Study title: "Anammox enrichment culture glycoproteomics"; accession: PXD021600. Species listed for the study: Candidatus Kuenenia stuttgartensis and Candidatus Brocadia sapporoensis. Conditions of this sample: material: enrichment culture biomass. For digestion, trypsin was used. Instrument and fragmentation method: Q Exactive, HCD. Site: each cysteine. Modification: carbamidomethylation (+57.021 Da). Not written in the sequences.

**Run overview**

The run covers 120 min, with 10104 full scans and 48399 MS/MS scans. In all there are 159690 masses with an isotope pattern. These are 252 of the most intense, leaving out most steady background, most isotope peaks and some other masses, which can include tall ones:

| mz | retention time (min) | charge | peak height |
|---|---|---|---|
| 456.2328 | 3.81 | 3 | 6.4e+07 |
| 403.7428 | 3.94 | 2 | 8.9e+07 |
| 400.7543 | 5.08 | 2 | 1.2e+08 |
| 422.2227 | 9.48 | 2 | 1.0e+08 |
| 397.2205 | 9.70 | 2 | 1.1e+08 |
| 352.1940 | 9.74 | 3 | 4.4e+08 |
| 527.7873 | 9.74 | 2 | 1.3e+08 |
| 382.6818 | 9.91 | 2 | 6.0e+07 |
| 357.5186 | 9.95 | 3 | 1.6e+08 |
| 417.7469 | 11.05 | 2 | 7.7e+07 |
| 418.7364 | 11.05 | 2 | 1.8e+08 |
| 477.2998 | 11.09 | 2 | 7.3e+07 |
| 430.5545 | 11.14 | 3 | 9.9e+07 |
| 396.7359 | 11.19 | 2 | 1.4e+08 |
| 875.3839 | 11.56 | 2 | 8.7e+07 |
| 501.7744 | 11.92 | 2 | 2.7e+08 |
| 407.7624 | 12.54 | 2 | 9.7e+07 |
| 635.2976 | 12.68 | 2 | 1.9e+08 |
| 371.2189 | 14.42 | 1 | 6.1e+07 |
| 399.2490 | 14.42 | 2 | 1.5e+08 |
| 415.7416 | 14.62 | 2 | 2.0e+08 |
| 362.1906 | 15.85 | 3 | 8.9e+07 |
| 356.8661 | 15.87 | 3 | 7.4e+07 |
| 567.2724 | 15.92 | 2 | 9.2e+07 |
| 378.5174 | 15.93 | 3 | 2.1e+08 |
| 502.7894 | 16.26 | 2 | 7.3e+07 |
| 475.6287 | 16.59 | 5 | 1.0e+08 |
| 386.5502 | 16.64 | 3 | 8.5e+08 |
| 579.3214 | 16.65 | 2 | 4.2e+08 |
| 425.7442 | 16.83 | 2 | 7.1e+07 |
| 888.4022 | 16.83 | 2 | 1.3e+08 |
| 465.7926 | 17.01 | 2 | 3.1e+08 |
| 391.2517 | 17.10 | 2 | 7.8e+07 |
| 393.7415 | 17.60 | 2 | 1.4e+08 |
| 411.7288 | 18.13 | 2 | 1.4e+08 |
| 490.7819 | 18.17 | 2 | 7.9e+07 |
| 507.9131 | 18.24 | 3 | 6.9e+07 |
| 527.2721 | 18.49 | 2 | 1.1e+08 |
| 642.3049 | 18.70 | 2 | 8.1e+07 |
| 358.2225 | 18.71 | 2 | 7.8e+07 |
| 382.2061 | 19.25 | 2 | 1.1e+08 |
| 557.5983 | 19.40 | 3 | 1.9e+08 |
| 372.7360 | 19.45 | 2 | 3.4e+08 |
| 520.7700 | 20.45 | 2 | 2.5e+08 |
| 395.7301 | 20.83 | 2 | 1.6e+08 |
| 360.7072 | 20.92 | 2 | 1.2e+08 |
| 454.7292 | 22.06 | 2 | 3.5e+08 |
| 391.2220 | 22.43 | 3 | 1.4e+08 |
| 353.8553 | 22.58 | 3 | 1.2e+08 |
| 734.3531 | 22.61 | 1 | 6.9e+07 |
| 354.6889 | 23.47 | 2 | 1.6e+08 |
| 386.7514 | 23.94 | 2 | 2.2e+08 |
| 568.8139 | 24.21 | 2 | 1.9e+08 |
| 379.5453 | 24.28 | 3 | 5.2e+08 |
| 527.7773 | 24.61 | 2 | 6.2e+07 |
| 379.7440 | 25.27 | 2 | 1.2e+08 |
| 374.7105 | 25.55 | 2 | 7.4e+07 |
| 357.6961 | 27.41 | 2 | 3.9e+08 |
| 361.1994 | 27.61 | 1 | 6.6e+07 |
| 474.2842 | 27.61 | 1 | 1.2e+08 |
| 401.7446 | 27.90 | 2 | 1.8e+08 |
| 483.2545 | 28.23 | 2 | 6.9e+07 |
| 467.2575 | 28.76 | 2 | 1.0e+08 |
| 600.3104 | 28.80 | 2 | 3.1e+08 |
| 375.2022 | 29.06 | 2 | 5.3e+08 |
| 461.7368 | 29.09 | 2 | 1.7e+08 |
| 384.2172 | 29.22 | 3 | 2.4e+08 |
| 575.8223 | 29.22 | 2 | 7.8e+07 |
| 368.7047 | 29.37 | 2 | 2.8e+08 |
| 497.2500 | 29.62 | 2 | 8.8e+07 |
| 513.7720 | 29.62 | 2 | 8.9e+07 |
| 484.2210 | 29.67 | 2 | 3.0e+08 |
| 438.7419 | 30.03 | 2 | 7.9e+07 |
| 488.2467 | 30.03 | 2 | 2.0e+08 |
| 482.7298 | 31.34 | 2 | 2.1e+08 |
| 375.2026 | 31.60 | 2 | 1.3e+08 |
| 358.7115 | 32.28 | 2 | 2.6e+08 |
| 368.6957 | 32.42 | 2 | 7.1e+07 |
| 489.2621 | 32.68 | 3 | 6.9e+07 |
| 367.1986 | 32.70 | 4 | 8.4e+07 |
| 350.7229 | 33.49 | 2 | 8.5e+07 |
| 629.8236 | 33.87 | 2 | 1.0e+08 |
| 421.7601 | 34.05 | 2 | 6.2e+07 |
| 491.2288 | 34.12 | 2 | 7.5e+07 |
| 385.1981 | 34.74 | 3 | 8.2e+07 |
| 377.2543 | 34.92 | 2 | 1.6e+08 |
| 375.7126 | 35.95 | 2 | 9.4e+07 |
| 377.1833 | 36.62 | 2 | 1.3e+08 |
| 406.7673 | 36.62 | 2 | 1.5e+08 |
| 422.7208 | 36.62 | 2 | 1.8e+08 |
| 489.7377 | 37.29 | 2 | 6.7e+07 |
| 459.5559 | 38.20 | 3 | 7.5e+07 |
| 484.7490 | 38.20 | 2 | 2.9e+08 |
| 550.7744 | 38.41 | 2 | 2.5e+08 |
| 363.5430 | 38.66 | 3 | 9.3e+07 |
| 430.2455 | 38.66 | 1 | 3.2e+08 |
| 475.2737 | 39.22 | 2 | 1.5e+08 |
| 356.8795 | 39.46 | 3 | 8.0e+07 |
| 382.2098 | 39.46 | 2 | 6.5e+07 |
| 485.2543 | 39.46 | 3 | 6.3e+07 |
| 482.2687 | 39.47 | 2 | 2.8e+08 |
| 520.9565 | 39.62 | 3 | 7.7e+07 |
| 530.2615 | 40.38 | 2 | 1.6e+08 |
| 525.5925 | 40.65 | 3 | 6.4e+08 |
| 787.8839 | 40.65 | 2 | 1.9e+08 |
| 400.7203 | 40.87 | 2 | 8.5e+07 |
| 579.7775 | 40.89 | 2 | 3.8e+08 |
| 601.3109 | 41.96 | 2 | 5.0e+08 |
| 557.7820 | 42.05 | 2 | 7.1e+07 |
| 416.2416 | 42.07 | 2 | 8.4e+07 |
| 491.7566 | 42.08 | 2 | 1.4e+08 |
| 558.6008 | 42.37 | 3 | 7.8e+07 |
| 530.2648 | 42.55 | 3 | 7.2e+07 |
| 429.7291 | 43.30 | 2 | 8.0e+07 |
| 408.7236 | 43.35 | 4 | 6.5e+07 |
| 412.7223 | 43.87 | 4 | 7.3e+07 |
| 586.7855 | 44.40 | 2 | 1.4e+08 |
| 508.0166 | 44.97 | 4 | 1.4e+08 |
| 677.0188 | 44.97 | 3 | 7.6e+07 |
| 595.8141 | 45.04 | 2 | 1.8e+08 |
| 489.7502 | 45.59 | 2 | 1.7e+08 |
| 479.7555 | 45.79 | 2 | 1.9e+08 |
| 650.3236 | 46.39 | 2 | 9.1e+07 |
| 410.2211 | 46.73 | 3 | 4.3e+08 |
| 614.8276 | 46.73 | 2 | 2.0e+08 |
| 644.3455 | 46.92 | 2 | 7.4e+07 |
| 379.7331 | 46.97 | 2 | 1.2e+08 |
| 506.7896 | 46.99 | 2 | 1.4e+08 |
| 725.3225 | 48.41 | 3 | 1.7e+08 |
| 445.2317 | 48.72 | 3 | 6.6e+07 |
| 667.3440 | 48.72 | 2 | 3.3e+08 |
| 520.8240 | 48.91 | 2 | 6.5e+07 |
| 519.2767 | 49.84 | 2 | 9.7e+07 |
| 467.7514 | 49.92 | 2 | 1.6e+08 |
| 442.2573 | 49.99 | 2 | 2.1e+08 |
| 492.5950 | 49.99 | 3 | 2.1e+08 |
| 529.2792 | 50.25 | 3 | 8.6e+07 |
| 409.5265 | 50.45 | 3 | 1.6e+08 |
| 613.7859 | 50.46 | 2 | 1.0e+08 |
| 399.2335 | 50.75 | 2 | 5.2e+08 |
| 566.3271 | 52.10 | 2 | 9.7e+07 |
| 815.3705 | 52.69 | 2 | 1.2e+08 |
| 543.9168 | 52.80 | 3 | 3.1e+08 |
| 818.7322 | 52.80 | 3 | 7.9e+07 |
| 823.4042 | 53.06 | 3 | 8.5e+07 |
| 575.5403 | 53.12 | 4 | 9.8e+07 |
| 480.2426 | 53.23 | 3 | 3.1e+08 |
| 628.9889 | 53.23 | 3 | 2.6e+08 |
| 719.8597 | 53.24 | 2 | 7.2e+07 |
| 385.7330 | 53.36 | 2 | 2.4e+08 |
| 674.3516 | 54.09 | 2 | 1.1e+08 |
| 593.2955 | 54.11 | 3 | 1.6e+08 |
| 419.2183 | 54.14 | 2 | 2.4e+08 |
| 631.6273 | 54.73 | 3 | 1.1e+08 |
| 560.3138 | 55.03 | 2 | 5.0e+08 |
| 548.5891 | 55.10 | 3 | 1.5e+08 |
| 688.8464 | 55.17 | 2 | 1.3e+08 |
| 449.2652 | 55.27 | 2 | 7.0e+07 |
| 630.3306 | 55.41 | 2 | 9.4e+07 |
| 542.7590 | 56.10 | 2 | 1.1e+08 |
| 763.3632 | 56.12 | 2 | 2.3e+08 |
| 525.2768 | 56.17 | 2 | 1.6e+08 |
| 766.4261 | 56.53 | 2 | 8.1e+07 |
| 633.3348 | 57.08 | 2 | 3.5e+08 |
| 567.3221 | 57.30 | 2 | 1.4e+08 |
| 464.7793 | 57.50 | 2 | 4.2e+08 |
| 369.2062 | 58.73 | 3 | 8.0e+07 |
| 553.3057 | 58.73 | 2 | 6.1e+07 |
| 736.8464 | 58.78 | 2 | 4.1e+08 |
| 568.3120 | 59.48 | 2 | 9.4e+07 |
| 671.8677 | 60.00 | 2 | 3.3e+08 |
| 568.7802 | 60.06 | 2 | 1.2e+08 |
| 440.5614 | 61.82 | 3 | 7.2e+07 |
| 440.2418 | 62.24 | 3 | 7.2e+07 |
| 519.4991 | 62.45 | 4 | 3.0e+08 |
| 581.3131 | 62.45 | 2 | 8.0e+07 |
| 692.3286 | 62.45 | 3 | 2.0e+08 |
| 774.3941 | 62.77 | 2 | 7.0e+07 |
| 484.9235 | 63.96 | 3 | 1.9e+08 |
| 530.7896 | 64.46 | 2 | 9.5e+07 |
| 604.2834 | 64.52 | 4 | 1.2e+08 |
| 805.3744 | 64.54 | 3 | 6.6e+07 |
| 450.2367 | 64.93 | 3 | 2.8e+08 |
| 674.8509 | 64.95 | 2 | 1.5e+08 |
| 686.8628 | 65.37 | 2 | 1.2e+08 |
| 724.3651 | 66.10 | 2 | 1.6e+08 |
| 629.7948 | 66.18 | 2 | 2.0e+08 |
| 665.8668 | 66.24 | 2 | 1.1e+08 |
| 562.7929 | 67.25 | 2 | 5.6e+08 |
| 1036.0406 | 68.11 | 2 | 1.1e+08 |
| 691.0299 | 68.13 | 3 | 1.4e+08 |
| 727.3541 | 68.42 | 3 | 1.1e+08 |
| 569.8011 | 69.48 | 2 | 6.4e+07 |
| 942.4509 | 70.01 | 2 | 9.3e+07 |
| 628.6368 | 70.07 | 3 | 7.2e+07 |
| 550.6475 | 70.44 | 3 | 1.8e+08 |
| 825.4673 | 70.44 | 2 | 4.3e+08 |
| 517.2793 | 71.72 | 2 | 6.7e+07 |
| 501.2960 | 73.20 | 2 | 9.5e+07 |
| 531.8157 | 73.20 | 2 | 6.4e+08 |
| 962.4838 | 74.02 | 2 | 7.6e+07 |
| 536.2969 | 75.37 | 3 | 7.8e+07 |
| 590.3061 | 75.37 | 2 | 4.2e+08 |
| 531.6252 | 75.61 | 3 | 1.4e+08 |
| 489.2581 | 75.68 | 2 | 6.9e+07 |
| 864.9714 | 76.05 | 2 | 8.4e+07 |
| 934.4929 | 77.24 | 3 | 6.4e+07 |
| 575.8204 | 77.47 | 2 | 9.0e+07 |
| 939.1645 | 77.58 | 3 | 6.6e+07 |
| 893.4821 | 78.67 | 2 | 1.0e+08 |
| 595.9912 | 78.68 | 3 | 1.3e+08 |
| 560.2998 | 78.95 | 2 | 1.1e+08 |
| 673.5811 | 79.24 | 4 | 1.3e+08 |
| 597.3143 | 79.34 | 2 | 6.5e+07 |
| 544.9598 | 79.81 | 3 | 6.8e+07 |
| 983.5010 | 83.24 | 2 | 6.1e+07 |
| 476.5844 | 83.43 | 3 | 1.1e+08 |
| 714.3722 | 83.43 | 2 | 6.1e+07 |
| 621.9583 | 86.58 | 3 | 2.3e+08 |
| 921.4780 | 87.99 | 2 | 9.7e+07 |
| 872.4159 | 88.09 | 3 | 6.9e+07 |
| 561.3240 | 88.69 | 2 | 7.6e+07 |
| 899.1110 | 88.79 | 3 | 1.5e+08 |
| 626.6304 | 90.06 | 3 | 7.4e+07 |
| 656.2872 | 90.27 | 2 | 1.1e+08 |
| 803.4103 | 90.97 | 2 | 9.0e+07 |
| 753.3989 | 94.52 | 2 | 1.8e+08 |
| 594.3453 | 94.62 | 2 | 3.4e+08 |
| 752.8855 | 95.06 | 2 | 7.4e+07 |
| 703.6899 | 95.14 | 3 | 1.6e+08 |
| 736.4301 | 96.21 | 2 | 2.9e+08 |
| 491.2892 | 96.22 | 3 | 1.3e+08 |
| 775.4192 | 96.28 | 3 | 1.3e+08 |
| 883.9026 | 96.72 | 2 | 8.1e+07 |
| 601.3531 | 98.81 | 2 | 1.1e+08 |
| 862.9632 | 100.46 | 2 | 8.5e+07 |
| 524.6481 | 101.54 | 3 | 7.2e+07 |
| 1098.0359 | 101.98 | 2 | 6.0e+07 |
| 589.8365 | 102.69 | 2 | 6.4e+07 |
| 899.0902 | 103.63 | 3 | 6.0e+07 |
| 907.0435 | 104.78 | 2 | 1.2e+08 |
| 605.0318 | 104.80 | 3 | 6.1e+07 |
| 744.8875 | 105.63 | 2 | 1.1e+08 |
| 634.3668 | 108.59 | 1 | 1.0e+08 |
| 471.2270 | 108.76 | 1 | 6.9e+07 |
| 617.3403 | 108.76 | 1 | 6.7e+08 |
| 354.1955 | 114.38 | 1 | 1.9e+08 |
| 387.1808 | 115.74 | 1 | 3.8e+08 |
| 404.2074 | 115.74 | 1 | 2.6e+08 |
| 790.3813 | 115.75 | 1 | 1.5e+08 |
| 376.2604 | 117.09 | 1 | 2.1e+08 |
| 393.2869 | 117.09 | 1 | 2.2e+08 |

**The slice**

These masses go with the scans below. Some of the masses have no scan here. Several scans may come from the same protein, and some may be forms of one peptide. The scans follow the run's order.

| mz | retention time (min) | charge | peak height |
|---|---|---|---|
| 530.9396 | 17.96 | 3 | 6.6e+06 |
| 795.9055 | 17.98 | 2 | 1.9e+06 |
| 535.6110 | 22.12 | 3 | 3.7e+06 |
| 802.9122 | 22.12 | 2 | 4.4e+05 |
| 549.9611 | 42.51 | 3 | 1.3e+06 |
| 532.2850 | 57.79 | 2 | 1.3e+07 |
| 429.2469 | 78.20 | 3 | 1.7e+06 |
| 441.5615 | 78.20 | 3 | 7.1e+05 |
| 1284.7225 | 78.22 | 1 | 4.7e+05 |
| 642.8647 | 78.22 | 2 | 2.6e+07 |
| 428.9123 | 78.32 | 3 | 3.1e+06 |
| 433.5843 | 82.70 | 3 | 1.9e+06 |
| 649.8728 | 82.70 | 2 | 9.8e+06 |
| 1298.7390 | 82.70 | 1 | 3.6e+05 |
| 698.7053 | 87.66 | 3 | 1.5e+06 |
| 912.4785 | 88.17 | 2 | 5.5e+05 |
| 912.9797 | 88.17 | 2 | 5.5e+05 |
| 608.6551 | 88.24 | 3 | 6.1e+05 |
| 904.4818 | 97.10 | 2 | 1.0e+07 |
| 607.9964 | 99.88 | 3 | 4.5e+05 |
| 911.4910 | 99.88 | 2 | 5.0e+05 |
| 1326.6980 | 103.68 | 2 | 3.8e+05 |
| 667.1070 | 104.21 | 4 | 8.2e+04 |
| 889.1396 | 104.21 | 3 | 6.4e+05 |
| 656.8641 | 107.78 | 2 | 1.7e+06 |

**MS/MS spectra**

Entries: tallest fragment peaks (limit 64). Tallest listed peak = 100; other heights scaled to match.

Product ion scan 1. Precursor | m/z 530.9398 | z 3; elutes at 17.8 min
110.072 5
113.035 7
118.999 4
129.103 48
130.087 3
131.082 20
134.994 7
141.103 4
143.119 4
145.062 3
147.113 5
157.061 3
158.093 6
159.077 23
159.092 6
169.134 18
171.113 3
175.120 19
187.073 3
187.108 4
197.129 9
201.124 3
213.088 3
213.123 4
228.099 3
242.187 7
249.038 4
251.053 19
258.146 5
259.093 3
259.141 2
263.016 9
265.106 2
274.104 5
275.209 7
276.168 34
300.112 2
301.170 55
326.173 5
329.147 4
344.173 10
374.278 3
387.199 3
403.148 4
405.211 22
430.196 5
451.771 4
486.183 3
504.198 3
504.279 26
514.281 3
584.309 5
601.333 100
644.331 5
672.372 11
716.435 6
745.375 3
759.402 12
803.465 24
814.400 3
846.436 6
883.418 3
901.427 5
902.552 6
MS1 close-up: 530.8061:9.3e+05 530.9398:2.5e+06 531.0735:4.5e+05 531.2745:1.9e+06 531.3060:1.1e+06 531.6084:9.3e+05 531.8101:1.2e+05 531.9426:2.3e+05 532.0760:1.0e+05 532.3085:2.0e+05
Potential peptides:
#1 LKSGEETSSAPVETR (0.98)
From: Exonuclease SbcC (KsCSTR_07100, Q1PZM2, Kuenenia stuttgartiensis)
Labelled peaks:
175.120 y1
276.168 y2
405.211 y3
504.279 y4
601.333 y5
301.170 y5^2+
672.372 y6
759.402 y7
846.436 y8
242.187 b2
258.146 b5^2+
644.331 b6
745.375 b7
158.093 y1-17
259.141 y2-17
387.199 y3-18
584.309 y5-17
814.400 b8-18
901.427 b9-18
131.082 int SA-28
145.062 int SG
159.077 int SA
169.134 int PV-28
187.073 int GE
197.129 int PV
259.093 int EE
274.104 int SGE
326.173 int PVE
403.148 int SGEE

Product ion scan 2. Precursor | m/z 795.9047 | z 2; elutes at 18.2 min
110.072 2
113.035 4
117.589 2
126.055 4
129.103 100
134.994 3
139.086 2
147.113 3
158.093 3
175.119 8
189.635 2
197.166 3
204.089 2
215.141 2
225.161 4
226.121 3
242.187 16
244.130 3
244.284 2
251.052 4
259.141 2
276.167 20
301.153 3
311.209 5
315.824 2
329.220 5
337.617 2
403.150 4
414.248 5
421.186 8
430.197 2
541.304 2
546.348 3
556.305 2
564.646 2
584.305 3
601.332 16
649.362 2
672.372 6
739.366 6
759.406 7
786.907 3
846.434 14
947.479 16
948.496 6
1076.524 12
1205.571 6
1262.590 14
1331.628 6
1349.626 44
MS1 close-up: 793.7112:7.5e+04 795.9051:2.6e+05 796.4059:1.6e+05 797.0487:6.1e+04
The same neutral mass as scan 1, at another charge and at about the same time. The peaks in common include that scan's b2, y1, y2, y5, y6, y7 and y8.
Potential peptides:
#1 LKSGEETSSAPVETR (0.99)
From: Exonuclease SbcC (KsCSTR_07100, Q1PZM2, Kuenenia stuttgartiensis)
Labelled peaks:
175.119 y1
276.167 y2
601.332 y5
672.372 y6
759.406 y7
846.434 y8
947.479 y9
1076.524 y10
1205.571 y11
1262.590 y12
1349.626 y13
739.366 y14^2+
242.187 b2
329.220 b3
158.093 y1-17
259.141 y2-17
584.305 y5-17
225.161 b2-17
311.209 b3-18
786.907 parent-18^2+
403.150 int SGEE

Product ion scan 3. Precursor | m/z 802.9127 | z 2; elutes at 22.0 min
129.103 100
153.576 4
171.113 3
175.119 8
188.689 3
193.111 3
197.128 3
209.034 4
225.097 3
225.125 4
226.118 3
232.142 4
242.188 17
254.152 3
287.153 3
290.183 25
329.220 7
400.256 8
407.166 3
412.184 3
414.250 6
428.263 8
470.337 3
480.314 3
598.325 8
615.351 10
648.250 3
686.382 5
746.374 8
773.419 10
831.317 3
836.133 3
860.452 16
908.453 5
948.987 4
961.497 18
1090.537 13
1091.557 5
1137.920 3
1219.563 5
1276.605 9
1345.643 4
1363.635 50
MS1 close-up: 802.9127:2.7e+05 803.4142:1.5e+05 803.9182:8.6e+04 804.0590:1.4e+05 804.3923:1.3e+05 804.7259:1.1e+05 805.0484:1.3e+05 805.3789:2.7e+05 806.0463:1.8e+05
Against scan 1, this peptide measures about 14.01 Da heavier. Recurring here: scan 1's b2 and y1. Moved by the same mass: that scan's y5 to 615.351, y6 to 686.382, y7 to 773.419, y8 to 860.452.
Potential peptides:
#1 LKSGEETSSAPVE[+14.0157]TR (0.65)
#2 LKSGEETSSAPVETR[+14.0157] (0.10)
From: Exonuclease SbcC (KsCSTR_07100, Q1PZM2, Kuenenia stuttgartiensis), if the peptide is right
Labelled peaks, assuming the first:
175.119 y1
615.351 y5
686.382 y6
773.419 y7
860.452 y8
961.497 y9
1090.537 y10
1219.563 y11
1276.605 y12
1363.635 y13
746.374 y14^2+
242.188 b2
329.220 b3
598.325 y5-17
1345.643 y13-18
197.128 int PV

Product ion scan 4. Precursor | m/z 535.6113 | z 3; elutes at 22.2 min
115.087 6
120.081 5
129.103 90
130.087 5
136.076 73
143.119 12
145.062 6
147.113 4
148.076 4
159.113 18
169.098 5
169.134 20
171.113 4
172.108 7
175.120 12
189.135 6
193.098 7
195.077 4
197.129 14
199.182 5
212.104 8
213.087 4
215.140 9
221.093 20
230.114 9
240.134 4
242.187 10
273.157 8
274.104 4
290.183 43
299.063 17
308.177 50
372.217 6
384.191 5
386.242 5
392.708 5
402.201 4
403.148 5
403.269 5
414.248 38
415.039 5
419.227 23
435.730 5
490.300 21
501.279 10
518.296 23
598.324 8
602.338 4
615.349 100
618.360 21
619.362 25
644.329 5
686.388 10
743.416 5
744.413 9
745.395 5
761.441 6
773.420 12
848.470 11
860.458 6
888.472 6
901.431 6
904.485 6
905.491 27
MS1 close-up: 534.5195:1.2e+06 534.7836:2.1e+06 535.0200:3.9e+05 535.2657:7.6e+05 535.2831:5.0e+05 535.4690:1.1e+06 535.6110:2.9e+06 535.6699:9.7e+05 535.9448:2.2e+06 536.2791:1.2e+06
Compared with scan 1, this peptide measures about 14.01 Da heavier. Shared peaks include scan 1's b2 and b6. Shifted by that mass: scan 1's y1 to 189.135, y2 to 290.183, y3 to 419.227, y4 to 518.296, y5 to 615.349.
Potential peptides:
#1 LKSGEETSSAPVETR[+14.0157] (0.85)
From: Exonuclease SbcC (KsCSTR_07100, Q1PZM2, Kuenenia stuttgartiensis)
Labelled peaks:
189.135 y1
290.183 y2
419.227 y3
518.296 y4
615.349 y5
308.177 y5^2+
686.388 y6
773.420 y7
860.458 y8
242.187 b2
386.242 b4
644.329 b6
172.108 y1-17
273.157 y2-17
402.201 y3-17
598.324 y5-17
901.431 b9-18
274.104 int SGE
403.148 int SGEE

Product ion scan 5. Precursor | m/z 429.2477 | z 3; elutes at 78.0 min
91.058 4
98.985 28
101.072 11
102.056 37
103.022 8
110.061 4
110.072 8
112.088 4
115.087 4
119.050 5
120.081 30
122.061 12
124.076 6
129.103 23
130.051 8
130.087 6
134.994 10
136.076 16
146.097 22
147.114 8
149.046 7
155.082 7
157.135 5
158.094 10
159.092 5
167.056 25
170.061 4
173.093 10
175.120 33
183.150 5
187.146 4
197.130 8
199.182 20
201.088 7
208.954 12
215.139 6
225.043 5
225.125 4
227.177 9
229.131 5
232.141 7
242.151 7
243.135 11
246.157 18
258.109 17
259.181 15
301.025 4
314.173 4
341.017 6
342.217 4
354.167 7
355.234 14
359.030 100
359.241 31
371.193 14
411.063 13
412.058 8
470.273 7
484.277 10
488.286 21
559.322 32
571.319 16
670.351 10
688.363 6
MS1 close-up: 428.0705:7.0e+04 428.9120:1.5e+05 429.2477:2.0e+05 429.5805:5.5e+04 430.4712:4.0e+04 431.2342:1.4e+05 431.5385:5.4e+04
Potential peptides:
#1 IIQELEAELAR selected as M+1 (0.99)
From: Exonuclease SbcC (KsCSTR_07100, Q1PZM2, Kuenenia stuttgartiensis)
Labelled peaks:
175.120 y1
246.157 y2
359.241 y3
488.286 y4
559.322 y5
688.363 y6
227.177 b2
355.234 b3
484.277 b4
158.094 y1-17
229.131 y2-17
342.217 y3-17
470.273 y4-18
670.351 y6-18
199.182 a2
314.173 int LEA
371.193 int IQE
101.072 imm. Q
102.056 imm. E
112.088 imm. R-17

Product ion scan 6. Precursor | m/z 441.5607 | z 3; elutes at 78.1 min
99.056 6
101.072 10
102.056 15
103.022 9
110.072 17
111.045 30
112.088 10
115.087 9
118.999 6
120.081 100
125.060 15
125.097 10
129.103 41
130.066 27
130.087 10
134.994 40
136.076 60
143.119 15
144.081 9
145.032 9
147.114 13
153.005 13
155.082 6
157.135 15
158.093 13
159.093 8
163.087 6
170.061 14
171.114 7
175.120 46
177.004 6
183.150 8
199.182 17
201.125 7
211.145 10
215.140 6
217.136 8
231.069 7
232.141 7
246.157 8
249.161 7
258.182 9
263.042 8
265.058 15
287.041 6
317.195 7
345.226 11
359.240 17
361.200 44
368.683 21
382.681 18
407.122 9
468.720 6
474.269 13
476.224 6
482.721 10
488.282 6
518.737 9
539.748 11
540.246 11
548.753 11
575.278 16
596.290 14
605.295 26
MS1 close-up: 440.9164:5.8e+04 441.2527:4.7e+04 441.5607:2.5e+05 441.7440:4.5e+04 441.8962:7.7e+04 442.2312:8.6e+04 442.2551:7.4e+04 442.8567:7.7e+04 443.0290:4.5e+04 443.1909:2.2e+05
Potential peptides:
#1 IIQELEAELAR plus a calcium ion in place of two protons (+37.947 Da), site not determined (0.90)
From: Exonuclease SbcC (KsCSTR_07100, Q1PZM2, Kuenenia stuttgartiensis)
Labelled peaks:
175.120 y1
246.157 y2
359.240 y3
488.282 y4
548.753 y9^2+
605.295 y10^2+
158.093 y1-17
539.748 y9-18^2+
596.290 y10-18^2+
199.182 a2
101.072 imm. Q
102.056 imm. E
112.088 imm. R-17
540.246 y9-18^2+ M+1

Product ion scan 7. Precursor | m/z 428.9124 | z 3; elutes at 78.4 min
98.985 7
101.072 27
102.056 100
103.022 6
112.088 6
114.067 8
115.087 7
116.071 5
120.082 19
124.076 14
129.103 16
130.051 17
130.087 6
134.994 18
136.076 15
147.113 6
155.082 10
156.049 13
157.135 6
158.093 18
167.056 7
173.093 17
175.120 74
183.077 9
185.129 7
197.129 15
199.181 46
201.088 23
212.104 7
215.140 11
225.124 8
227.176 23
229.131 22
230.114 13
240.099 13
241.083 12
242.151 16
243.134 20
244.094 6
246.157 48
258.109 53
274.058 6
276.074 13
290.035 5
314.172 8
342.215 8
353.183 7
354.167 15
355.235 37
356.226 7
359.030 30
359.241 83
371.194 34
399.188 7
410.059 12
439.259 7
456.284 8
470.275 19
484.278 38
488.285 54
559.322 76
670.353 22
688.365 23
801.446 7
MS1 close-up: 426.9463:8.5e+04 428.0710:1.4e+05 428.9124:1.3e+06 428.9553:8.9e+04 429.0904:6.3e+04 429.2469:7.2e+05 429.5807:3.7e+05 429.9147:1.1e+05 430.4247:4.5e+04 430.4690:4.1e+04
Compared with scan 6, the neutral mass is about 37.94 Da lighter. Shared peaks include that scan's y1, y2, y3 and y4.
Potential peptides:
#1 IIQELEAELAR (0.99)
From: Exonuclease SbcC (KsCSTR_07100, Q1PZM2, Kuenenia stuttgartiensis)
Labelled peaks:
175.120 y1
246.157 y2
359.241 y3
488.285 y4
559.322 y5
688.365 y6
801.446 y7
227.176 b2
355.235 b3
484.278 b4
158.093 y1-17
229.131 y2-17
342.215 y3-17
470.275 y4-18
670.353 y6-18
199.181 a2
456.284 a4
157.135 int LA-28
173.093 int EA-28
183.077 int EA-18
185.129 int LA
201.088 int EA
215.140 int EL-28
225.124 int EL-18
230.114 int QE-28
240.099 int QE-18
242.151 int IQ
243.134 int EL
258.109 int QE
314.172 int LEA
353.183 int IQE-18
371.194 int IQE
101.072 imm. Q
102.056 imm. E
112.088 imm. R-17

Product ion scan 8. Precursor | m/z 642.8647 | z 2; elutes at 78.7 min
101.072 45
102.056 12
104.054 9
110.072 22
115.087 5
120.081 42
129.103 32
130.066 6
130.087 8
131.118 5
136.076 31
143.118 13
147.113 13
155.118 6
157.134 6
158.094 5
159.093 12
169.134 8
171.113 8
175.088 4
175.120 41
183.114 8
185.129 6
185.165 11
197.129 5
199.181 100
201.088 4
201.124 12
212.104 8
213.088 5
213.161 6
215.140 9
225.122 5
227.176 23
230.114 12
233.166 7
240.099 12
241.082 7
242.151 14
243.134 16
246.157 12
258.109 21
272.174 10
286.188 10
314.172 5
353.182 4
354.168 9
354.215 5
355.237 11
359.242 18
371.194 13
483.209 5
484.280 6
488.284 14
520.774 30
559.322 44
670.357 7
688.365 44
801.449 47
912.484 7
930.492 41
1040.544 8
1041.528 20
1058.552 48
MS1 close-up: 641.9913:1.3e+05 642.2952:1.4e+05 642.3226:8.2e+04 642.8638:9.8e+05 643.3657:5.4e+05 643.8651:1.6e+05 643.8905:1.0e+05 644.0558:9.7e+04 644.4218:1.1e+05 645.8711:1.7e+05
The same neutral mass as scan 7, in a different charge state and at about the same time. Recurring here: that scan's b4, y1, y2, y3, y4, y5, y6 and y7.
Potential peptides:
#1 IIQELEAELAR (0.99)
From: Exonuclease SbcC (KsCSTR_07100, Q1PZM2, Kuenenia stuttgartiensis)
Labelled peaks:
175.120 y1
246.157 y2
359.242 y3
488.284 y4
559.322 y5
688.365 y6
801.449 y7
930.492 y8
1058.552 y9
227.176 b2
355.237 b3
484.280 b4
158.094 y1-17
670.357 y6-18
912.484 y8-18
1040.544 y9-18
1041.528 y9-17
520.774 y9-18^2+
199.181 a2
157.134 int LA-28
185.129 int LA
201.088 int EA
215.140 int EL-28
225.122 int EL-18
230.114 int QE-28
240.099 int QE-18
242.151 int IQ
243.134 int EL
258.109 int QE
314.172 int LEA
353.182 int IQE-18
371.194 int IQE
101.072 imm. Q
102.056 imm. E

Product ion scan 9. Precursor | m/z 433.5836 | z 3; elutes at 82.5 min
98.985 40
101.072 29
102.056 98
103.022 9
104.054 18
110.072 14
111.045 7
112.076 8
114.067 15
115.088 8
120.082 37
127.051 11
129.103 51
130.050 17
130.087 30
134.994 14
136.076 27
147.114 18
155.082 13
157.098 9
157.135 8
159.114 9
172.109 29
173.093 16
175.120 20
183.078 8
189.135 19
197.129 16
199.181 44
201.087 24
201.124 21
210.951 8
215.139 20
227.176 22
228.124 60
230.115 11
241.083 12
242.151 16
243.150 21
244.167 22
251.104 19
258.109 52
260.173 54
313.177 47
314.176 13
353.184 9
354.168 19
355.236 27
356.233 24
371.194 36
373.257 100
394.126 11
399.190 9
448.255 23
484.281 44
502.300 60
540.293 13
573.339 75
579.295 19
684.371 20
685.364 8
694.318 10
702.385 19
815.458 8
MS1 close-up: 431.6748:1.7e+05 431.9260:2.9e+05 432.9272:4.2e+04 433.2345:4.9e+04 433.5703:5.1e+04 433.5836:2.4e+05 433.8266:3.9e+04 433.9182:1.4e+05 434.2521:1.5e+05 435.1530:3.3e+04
Compared with scan 7, the neutral mass is about 14.01 Da heavier. Recurring here: that scan's b2, b3 and b4. Shifted by that mass: scan 7's y1 to 189.135, y2 to 260.173, y3 to 373.257, y4 to 502.300, y5 to 573.339.
Potential peptides:
#1 IIQELEAELAR[+14.0157] (0.90)
From: Exonuclease SbcC (KsCSTR_07100, Q1PZM2, Kuenenia stuttgartiensis)
Labelled peaks:
189.135 y1
260.173 y2
373.257 y3
502.300 y4
573.339 y5
702.385 y6
815.458 y7
227.176 b2
355.236 b3
484.281 b4
172.109 y1-17
356.233 y3-17
684.371 y6-18
199.181 a2
353.184 int IQE-18
371.194 int IQE
101.072 imm. Q
102.056 imm. E

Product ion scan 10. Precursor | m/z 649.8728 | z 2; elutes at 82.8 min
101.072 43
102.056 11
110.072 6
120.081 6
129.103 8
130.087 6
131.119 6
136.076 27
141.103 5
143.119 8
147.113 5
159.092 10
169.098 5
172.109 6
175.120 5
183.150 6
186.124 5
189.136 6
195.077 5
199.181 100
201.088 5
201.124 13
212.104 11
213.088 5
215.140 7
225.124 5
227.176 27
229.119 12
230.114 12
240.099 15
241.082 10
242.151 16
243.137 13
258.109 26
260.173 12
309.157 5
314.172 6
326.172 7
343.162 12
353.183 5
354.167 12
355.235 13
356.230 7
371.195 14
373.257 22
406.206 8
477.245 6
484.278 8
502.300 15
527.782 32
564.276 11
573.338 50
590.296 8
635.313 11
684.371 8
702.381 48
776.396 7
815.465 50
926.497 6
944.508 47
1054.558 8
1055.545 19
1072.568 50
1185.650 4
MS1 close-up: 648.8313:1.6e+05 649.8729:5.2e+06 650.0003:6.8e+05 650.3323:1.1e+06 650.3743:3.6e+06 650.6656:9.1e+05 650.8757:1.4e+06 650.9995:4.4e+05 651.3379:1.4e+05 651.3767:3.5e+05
The same neutral mass as scan 9, in a different charge state and at about the same time. Shared peaks include scan 9's b4, y1, y2, y3, y4, y5, y6 and y7.
Potential peptides:
#1 IIQELEAELAR[+14.0157] (0.90)
From: Exonuclease SbcC (KsCSTR_07100, Q1PZM2, Kuenenia stuttgartiensis)
Labelled peaks:
189.136 y1
260.173 y2
373.257 y3
502.300 y4
573.338 y5
702.381 y6
815.465 y7
944.508 y8
1072.568 y9
1185.650 y10
227.176 b2
355.235 b3
484.278 b4
172.109 y1-17
356.230 y3-17
684.371 y6-18
1054.558 y9-18
1055.545 y9-17
527.782 y9-18^2+
199.181 a2
201.088 int EA
215.140 int EL-28
225.124 int EL-18
230.114 int QE-28
240.099 int QE-18
242.151 int IQ
243.137 int EL
258.109 int QE
314.172 int LEA
353.183 int IQE-18
371.195 int IQE
101.072 imm. Q
102.056 imm. E

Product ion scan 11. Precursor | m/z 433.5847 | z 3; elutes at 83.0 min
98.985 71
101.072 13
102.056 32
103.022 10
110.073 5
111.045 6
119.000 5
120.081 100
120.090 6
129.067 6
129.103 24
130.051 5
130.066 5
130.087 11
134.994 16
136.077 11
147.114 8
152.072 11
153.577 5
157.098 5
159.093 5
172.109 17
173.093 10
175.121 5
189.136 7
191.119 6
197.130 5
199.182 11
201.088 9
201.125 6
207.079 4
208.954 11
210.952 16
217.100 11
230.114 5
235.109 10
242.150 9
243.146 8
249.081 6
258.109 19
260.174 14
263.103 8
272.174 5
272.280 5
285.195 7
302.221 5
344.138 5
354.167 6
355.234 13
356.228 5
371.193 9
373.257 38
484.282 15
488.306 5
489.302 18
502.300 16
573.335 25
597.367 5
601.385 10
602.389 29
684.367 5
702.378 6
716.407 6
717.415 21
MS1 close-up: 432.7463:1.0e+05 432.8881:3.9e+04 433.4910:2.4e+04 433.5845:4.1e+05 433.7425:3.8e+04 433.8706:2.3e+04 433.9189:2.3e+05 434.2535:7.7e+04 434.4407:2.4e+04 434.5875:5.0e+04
Same neutral mass as scan 10, at another charge and at about the same time. Recurring here: that scan's b3, b4, y1, y2, y3, y4, y5 and y6.
Potential peptides:
#1 IIQELEAELAR[+14.0157] (0.90)
From: Exonuclease SbcC (KsCSTR_07100, Q1PZM2, Kuenenia stuttgartiensis)
Labelled peaks:
189.136 y1
260.174 y2
373.257 y3
502.300 y4
573.335 y5
702.378 y6
355.234 b3
484.282 b4
597.367 b5
172.109 y1-17
243.146 y2-17
356.228 y3-17
684.367 y6-18
199.182 a2
371.193 int IQE
101.072 imm. Q
102.056 imm. E

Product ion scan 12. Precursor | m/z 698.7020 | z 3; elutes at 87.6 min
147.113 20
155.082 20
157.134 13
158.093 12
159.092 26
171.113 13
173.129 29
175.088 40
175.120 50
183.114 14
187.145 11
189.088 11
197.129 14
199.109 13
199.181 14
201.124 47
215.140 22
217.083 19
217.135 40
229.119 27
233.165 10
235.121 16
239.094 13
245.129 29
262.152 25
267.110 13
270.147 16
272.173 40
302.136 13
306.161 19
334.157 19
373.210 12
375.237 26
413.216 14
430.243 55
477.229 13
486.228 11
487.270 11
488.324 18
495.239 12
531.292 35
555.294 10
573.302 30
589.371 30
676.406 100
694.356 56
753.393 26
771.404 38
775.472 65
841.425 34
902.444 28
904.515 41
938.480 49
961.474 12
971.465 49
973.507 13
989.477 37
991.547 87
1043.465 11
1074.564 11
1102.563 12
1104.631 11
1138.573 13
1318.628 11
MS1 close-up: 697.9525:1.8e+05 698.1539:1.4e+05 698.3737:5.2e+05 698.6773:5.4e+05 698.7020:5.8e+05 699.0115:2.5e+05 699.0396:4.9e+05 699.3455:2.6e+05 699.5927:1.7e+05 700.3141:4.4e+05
Potential peptides:
#1 ERISSPTMSLSEVSTLISR selected as M+1 (0.99)
From: Exonuclease SbcC (KsCSTR_07100, Q1PZM2, Kuenenia stuttgartiensis)
Labelled peaks:
175.120 y1
262.152 y2
375.237 y3
488.324 y4
589.371 y5
676.406 y6
775.472 y7
904.515 y8
991.547 y9
1104.631 y10
573.302 b5
771.404 b7
902.444 b8
989.477 b9
495.239 b9^2+
1102.563 b10
1318.628 b12
158.093 y1-17
245.129 y2-17
487.270 y9-18^2+
555.294 b5-18
753.393 b7-18
971.465 b9-18
1074.564 a10
171.113 int PT-28
173.129 int IS-28
183.114 int IS-18
187.145 int TL-28
189.088 int ST
197.129 int TL-18
199.109 int PT
201.124 int IS
215.140 int TL
217.083 int SE
229.119 int EV

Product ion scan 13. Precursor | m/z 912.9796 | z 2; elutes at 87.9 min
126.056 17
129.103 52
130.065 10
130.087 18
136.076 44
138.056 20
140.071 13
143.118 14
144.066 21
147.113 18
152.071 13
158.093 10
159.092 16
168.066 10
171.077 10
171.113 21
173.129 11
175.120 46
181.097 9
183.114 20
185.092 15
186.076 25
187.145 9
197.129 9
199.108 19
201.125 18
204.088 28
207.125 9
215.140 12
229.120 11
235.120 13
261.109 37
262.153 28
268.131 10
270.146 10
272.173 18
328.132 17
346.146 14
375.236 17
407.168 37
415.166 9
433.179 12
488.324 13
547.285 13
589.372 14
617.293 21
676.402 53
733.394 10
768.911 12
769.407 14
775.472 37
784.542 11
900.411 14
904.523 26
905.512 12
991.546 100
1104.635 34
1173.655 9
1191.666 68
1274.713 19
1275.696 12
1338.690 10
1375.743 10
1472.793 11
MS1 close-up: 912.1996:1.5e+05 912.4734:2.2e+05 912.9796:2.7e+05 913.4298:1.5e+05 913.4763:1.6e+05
Potential peptides:
#1 ISSPTM[+15.9949]SLSEVSTLISR selected as M+1 (0.99)
From: Exonuclease SbcC (KsCSTR_07100, Q1PZM2, Kuenenia stuttgartiensis)
Labelled peaks:
175.120 y1
262.153 y2
375.236 y3
488.324 y4
589.372 y5
676.402 y6
775.472 y7
904.523 y8
991.546 y9
1104.635 y10
1191.666 y11
1338.690 y12
768.911 y14^2+
201.125 b2
158.093 y1-17
1173.655 y11-18
1375.743 y13-64
183.114 b2-18
270.146 b3-18
173.129 a2
171.113 int PT-28
181.097 int PT-18
185.092 int SP
187.145 int TL-28
197.129 int TL-18
199.108 int PT
215.140 int TL
229.120 int EV
328.132 int PTM[+15.9949]-18
346.146 int PTM[+15.9949]
433.179 int SPTM[+15.9949]
769.407 y14^2+ M+1

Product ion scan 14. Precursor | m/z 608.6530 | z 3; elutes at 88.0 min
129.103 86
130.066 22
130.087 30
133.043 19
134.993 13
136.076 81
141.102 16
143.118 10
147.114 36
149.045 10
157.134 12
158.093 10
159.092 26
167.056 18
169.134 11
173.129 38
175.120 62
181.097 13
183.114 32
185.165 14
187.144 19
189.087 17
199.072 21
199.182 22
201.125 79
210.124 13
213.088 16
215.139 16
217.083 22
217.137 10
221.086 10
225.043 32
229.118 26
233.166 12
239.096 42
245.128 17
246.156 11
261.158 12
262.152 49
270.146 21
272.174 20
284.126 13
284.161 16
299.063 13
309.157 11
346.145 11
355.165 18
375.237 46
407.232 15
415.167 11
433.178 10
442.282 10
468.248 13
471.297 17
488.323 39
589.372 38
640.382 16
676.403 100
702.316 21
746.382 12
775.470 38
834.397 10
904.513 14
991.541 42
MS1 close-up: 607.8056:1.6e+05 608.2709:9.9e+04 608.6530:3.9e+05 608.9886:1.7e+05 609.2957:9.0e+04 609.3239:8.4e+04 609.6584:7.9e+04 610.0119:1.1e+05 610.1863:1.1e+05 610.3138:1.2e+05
Potential peptides:
#1 ISSPTM[+15.9949]SLSEVSTLISR (0.99)
From: Exonuclease SbcC (KsCSTR_07100, Q1PZM2, Kuenenia stuttgartiensis)
Labelled peaks:
175.120 y1
262.152 y2
375.237 y3
488.323 y4
589.372 y5
676.403 y6
775.470 y7
904.513 y8
991.541 y9
201.125 b2
158.093 y1-17
245.128 y2-17
471.297 y4-17
183.114 b2-18
270.146 b3-18
468.248 b5-18
702.316 b7-18
173.129 a2
187.144 int TL-28
189.087 int ST
199.072 int SE-18
215.139 int TL
217.083 int SE
229.118 int EV
346.145 int PTM[+15.9949]
433.178 int SPTM[+15.9949]

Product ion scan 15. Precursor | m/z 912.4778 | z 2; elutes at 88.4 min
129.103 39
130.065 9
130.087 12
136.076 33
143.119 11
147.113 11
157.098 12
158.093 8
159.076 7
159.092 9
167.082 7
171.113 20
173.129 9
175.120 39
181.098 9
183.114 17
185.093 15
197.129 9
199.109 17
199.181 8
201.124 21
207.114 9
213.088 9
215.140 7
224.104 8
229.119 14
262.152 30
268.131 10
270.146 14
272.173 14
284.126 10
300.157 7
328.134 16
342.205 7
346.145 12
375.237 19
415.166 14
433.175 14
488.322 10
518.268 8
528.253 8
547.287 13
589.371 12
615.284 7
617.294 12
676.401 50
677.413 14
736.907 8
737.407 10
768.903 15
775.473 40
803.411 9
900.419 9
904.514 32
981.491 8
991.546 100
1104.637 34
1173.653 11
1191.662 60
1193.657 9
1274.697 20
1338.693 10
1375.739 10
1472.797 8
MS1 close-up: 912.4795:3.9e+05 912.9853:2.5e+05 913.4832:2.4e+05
Same neutral mass as scan 14, at another charge and at about the same time. The peaks in common include scan 14's y2, y3, y4, y5, y6, y7, y8 and y9.
Potential peptides:
#1 ISSPTM[+15.9949]SLSEVSTLISR (0.99)
From: Exonuclease SbcC (KsCSTR_07100, Q1PZM2, Kuenenia stuttgartiensis)
Labelled peaks:
175.120 y1
262.152 y2
375.237 y3
488.322 y4
589.371 y5
676.401 y6
775.473 y7
904.514 y8
991.546 y9
1104.637 y10
1191.662 y11
1338.693 y12
768.903 y14^2+
201.124 b2
158.093 y1-17
1173.653 y11-18
1274.697 y12-64
1472.797 y14-64
736.907 y14-64^2+
803.411 y15-18^2+
183.114 b2-18
270.146 b3-18
615.284 b6-18
173.129 a2
157.098 int SP-28
167.082 int SP-18
171.113 int PT-28
181.098 int PT-18
185.093 int SP
197.129 int TL-18
199.109 int PT
215.140 int TL
229.119 int EV
328.134 int PTM[+15.9949]-18
346.145 int PTM[+15.9949]
433.175 int SPTM[+15.9949]
737.407 y14-64^2+ M+1

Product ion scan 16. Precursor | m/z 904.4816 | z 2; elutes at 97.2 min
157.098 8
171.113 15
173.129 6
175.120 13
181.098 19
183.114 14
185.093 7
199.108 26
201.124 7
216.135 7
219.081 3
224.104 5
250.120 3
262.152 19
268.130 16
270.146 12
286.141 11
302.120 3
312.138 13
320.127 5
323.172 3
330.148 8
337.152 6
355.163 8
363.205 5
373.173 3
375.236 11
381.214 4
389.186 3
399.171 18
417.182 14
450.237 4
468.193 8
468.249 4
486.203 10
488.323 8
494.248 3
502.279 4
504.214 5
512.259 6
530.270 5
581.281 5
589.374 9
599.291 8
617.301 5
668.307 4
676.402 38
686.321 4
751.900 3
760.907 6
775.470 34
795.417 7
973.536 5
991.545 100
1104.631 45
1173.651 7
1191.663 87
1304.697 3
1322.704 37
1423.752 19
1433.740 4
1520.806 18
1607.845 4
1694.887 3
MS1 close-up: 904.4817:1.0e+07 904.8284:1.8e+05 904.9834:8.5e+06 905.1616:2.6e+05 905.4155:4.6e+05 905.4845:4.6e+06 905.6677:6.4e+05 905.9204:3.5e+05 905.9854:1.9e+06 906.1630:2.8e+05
Against scan 14, this peptide measures about 15.99 Da lighter. Shared peaks include scan 14's y1, y2, y3, y4, y5, y6, y7 and y9.
Potential peptides:
#1 ISSPTMSLSEVSTLISR (0.99)
From: Exonuclease SbcC (KsCSTR_07100, Q1PZM2, Kuenenia stuttgartiensis)
Labelled peaks:
175.120 y1
262.152 y2
375.236 y3
488.323 y4
589.374 y5
676.402 y6
775.470 y7
991.545 y9
1104.631 y10
1191.663 y11
1322.704 y12
1423.752 y13
1520.806 y14
760.907 y14^2+
1607.845 y15
201.124 b2
617.301 b6
973.536 y9-18
1173.651 y11-18
1304.697 y12-18
751.900 y14-18^2+
795.417 y15-18^2+
183.114 b2-18
270.146 b3-18
468.249 b5-18
599.291 b6-18
686.321 b7-18
173.129 a2
157.098 int SP-28
171.113 int PT-28
181.098 int PT-18
185.093 int SP
199.108 int PT
219.081 int MS
268.130 int SPT-18
286.141 int SPT
302.120 int TMS-18
312.138 int PTM-18
320.127 int TMS
330.148 int PTM
373.173 int SSPT
417.182 int SPTM
530.270 int PTMSL

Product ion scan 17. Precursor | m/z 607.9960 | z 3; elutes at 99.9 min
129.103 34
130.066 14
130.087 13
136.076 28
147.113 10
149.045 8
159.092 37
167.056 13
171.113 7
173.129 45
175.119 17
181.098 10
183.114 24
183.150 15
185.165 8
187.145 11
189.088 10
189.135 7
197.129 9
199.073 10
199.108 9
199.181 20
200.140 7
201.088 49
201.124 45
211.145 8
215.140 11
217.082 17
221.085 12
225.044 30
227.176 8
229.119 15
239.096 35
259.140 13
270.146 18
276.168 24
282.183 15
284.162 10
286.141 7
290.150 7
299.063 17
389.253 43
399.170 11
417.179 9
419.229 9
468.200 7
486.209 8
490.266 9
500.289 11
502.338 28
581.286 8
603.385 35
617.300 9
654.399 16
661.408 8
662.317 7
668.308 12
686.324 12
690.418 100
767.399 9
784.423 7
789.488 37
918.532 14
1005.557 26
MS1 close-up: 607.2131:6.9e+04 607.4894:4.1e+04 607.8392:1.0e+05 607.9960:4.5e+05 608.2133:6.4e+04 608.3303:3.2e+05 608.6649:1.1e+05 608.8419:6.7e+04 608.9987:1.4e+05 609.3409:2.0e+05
Against scan 16, this peptide measures about 14.02 Da heavier. Recurring here: that scan's b2 and b6. Shifted by that mass: that scan's y1 to 189.135, y2 to 276.168, y3 to 389.253, y4 to 502.338, y5 to 603.385.
Potential peptides:
#1 ISSPTMSLSEVSTLISR[+14.0157] (0.85)
From: Exonuclease SbcC (KsCSTR_07100, Q1PZM2, Kuenenia stuttgartiensis)
Labelled peaks:
189.135 y1
276.168 y2
389.253 y3
502.338 y4
603.385 y5
690.418 y6
789.488 y7
918.532 y8
1005.557 y9
201.124 b2
617.300 b6
259.140 y2-17
183.114 b2-18
270.146 b3-18
686.324 b7-18
173.129 a2
171.113 int PT-28
181.098 int PT-18
187.145 int TL-28
189.088 int ST
197.129 int TL-18
199.073 int SE-18
199.108 int PT
199.181 int LI-28
215.140 int TL
217.082 int SE
227.176 int LI
229.119 int EV
286.141 int SPT
417.179 int SPTM

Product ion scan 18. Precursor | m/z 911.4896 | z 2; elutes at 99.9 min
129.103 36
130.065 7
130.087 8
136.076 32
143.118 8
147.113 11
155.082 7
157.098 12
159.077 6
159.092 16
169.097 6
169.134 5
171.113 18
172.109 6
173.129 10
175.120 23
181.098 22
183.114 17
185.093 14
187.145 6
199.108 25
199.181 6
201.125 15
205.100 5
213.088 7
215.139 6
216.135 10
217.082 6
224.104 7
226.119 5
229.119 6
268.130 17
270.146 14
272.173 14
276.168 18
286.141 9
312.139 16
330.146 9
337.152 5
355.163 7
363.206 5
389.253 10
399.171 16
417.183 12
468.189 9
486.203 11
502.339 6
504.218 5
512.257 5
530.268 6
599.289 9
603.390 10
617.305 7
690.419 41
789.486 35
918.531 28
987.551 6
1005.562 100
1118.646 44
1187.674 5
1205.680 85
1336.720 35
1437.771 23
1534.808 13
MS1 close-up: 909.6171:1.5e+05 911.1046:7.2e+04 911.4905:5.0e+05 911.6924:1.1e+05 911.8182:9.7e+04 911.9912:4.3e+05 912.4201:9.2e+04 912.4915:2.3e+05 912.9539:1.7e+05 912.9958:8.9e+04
The same neutral mass as scan 17, at another charge and at about the same time. The peaks in common include scan 17's y2, y3, y4, y5, y6, y7, y8 and y9.
Potential peptides:
#1 ISSPTMSLSEVSTLISR[+14.0157] (0.65)
From: Exonuclease SbcC (KsCSTR_07100, Q1PZM2, Kuenenia stuttgartiensis), if the peptide is right
Labelled peaks:
276.168 y2
389.253 y3
502.339 y4
603.390 y5
690.419 y6
789.486 y7
918.531 y8
1005.562 y9
1118.646 y10
1205.680 y11
1336.720 y12
1437.771 y13
201.125 b2
617.305 b6
172.109 y1-17
987.551 y9-18
1187.674 y11-18
183.114 b2-18
270.146 b3-18
599.289 b6-18
173.129 a2
157.098 int SP-28
171.113 int PT-28
181.098 int PT-18
185.093 int SP
187.145 int TL-28
199.108 int PT
215.139 int TL
217.082 int SE
229.119 int EV
268.130 int SPT-18
286.141 int SPT
417.183 int SPTM
530.268 int PTMSL

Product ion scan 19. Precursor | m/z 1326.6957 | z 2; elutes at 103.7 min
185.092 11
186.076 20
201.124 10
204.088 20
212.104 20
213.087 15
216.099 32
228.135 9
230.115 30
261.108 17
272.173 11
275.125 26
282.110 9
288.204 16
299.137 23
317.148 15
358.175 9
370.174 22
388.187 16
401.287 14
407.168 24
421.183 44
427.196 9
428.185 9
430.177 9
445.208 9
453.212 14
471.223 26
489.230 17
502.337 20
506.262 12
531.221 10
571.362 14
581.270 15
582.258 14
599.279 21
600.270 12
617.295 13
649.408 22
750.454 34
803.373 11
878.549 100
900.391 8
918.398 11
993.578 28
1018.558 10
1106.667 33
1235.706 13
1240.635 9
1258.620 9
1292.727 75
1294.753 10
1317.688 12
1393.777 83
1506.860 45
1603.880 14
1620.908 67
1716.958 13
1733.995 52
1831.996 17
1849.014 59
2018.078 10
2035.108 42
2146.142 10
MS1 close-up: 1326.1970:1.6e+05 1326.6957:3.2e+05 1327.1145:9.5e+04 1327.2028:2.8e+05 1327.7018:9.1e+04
Potential peptides:
#1 TASQTQWDLNLTGELDKTFTLLR selected as M+1 (0.99)
From: Exonuclease SbcC (KsCSTR_07100, Q1PZM2, Kuenenia stuttgartiensis)
Labelled peaks:
288.204 y2
401.287 y3
502.337 y4
649.408 y5
750.454 y6
878.549 y7
993.578 y8
1106.667 y9
1235.706 y10
1292.727 y11
1393.777 y12
1506.860 y13
1620.908 y14
1733.995 y15
1849.014 y16
2035.108 y17
388.187 b4
489.230 b5
617.295 b6
803.373 b7
918.398 b8
1258.620 b11
1603.880 y14-17
1716.958 y15-17
1831.996 y16-17
2018.078 y17-17
2146.142 y18-17
370.174 b4-18
471.223 b5-18
599.279 b6-18
600.270 b6-17
900.391 b8-18
1317.688 parent-17^2+
212.104 int QT-18
216.099 int SQ
228.135 int LN
230.115 int QT
299.137 int SQT-18
317.148 int SQT
358.175 int QTQ
430.177 int QWD
445.208 int SQTQ
531.221 int TQWD

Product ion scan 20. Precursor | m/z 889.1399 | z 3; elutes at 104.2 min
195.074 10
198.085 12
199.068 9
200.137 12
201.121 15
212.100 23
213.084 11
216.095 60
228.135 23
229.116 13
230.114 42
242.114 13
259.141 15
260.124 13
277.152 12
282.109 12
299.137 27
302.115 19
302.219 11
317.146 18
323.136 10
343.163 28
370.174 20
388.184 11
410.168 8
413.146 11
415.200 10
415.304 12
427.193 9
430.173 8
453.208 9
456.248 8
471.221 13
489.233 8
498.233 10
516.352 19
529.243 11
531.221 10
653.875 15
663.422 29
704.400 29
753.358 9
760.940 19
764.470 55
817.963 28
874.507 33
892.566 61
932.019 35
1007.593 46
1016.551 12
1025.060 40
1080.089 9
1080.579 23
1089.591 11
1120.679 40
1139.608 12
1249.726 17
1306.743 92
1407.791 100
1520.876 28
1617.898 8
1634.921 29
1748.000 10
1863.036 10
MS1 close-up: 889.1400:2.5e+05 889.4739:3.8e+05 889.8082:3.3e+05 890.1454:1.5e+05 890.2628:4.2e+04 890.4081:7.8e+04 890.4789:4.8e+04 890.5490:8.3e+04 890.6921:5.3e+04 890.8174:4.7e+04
Potential peptides:
#1 TASQTQWDLNLTGELDKTFTLLR[+14.0157] (0.90)
From: Exonuclease SbcC (KsCSTR_07100, Q1PZM2, Kuenenia stuttgartiensis)
Labelled peaks:
302.219 y2
415.304 y3
516.352 y4
663.422 y5
764.470 y6
892.566 y7
1007.593 y8
1120.679 y9
1249.726 y10
1306.743 y11
653.875 y11^2+
1407.791 y12
704.400 y12^2+
1520.876 y13
760.940 y13^2+
1634.921 y14
817.963 y14^2+
1748.000 y15
874.507 y15^2+
1863.036 y16
932.019 y16^2+
1025.060 y17^2+
1139.608 y19^2+
260.124 b3
388.184 b4
489.233 b5
1617.898 y14-17
1016.551 y17-17^2+
1080.089 y18-18^2+
1080.579 y18-17^2+
242.114 b3-18
370.174 b4-18
471.221 b5-18
228.135 int LN
230.114 int QT
299.137 int SQT-18
302.115 int WD
317.146 int SQT
343.163 int DLN
415.200 int WDL
430.173 int QWD
456.248 int DLNL
529.243 int WDLN
531.221 int TQWD

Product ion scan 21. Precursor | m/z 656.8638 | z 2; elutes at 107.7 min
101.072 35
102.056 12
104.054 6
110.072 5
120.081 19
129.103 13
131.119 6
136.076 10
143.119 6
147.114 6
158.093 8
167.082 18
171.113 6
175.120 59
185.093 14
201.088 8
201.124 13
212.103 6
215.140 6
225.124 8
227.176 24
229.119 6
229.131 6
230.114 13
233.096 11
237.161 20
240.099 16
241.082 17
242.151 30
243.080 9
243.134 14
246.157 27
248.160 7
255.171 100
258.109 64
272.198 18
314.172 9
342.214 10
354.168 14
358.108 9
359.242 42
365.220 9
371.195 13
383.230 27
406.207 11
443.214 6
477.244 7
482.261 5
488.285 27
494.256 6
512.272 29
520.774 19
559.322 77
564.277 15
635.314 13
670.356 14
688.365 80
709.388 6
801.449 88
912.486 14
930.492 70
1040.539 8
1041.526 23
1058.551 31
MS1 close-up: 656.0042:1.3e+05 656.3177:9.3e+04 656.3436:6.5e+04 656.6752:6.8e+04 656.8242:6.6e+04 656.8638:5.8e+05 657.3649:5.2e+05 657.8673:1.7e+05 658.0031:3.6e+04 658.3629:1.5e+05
Relative to scan 7, this peptide measures about 28.00 Da heavier. Shared peaks include scan 7's y1, y2, y3, y4, y5, y6 and y7. Shifted by that mass: that scan's b2 to 255.171, b3 to 383.230, b4 to 512.272.
Potential peptides:
#1 [+27.9949]-IIQELEAELAR (0.85)
From: Exonuclease SbcC (KsCSTR_07100, Q1PZM2, Kuenenia stuttgartiensis)
Labelled peaks:
175.120 y1
246.157 y2
359.242 y3
488.285 y4
559.322 y5
688.365 y6
801.449 y7
930.492 y8
1058.551 y9
255.171 b2
383.230 b3
512.272 b4
158.093 y1-17
229.131 y2-17
342.214 y3-17
670.356 y6-18
912.486 y8-18
1040.539 y9-18
1041.526 y9-17
520.774 y9-18^2+
237.161 b2-18
365.220 b3-18
227.176 a2
201.088 int EA
215.140 int EL-28
225.124 int EL-18
230.114 int QE-28
240.099 int QE-18
242.151 int IQ
243.134 int EL
258.109 int QE
314.172 int LEA
371.195 int IQE
443.214 int ELEA
101.072 imm. Q
102.056 imm. E

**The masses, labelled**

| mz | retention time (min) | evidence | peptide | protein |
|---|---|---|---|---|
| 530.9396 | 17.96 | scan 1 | LKSGEETSSAPVETR | Exonuclease SbcC (Q1PZM2) |
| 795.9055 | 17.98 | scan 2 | LKSGEETSSAPVETR | Exonuclease SbcC (Q1PZM2) |
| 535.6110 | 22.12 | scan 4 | LKSGEETSSAPVETR[+14.0157] | Exonuclease SbcC (Q1PZM2) |
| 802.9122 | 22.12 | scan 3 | LKSGEETSSAPVE[+14.0157]TR (uncertain) | Exonuclease SbcC (Q1PZM2), if the peptide is right |
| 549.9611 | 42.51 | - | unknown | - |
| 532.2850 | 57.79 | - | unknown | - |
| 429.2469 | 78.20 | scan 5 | IIQELEAELAR selected as M+1 | Exonuclease SbcC (Q1PZM2) |
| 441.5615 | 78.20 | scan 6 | IIQELEAELAR with a calcium ion in place of two protons (+37.947 Da); the site is not settled | Exonuclease SbcC (Q1PZM2) |
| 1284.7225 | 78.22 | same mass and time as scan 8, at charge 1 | IIQELEAELAR | Exonuclease SbcC (Q1PZM2) |
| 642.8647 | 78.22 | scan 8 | IIQELEAELAR | Exonuclease SbcC (Q1PZM2) |
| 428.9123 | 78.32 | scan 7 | IIQELEAELAR | Exonuclease SbcC (Q1PZM2) |
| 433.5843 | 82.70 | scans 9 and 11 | IIQELEAELAR[+14.0157] | Exonuclease SbcC (Q1PZM2) |
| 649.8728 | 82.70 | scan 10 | IIQELEAELAR[+14.0157] | Exonuclease SbcC (Q1PZM2) |
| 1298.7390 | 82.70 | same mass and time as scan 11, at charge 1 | IIQELEAELAR[+14.0157] | Exonuclease SbcC (Q1PZM2) |
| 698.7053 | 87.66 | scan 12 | ERISSPTMSLSEVSTLISR selected as M+1 | Exonuclease SbcC (Q1PZM2) |
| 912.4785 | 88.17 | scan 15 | ISSPTM[+15.9949]SLSEVSTLISR | Exonuclease SbcC (Q1PZM2) |
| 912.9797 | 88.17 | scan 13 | ISSPTM[+15.9949]SLSEVSTLISR selected as M+1 | Exonuclease SbcC (Q1PZM2) |
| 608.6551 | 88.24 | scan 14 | ISSPTM[+15.9949]SLSEVSTLISR | Exonuclease SbcC (Q1PZM2) |
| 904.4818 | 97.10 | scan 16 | ISSPTMSLSEVSTLISR | Exonuclease SbcC (Q1PZM2) |
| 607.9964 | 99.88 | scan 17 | ISSPTMSLSEVSTLISR[+14.0157] | Exonuclease SbcC (Q1PZM2) |
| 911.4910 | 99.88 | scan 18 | ISSPTMSLSEVSTLISR[+14.0157] (uncertain) | Exonuclease SbcC (Q1PZM2), if the peptide is right |
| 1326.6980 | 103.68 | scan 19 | TASQTQWDLNLTGELDKTFTLLR selected as M+1 | Exonuclease SbcC (Q1PZM2) |
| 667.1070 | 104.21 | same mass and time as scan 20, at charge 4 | TASQTQWDLNLTGELDKTFTLLR[+14.0157] | Exonuclease SbcC (Q1PZM2) |
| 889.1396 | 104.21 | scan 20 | TASQTQWDLNLTGELDKTFTLLR[+14.0157] | Exonuclease SbcC (Q1PZM2) |
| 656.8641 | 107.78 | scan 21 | [+27.9949]-IIQELEAELAR | Exonuclease SbcC (Q1PZM2) |

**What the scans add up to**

- Scans 1, 2, 4, 5, 6, 7, 8, 9, 10, 11, 12, 13, 14, 15, 16, 17, 19, 20 and 21: 5 peptides of Exonuclease SbcC (KsCSTR_07100, Q1PZM2, Kuenenia stuttgartiensis). These scans cover residues 193-260 of its 269 residues. Scans 3 and 18 may belong here too.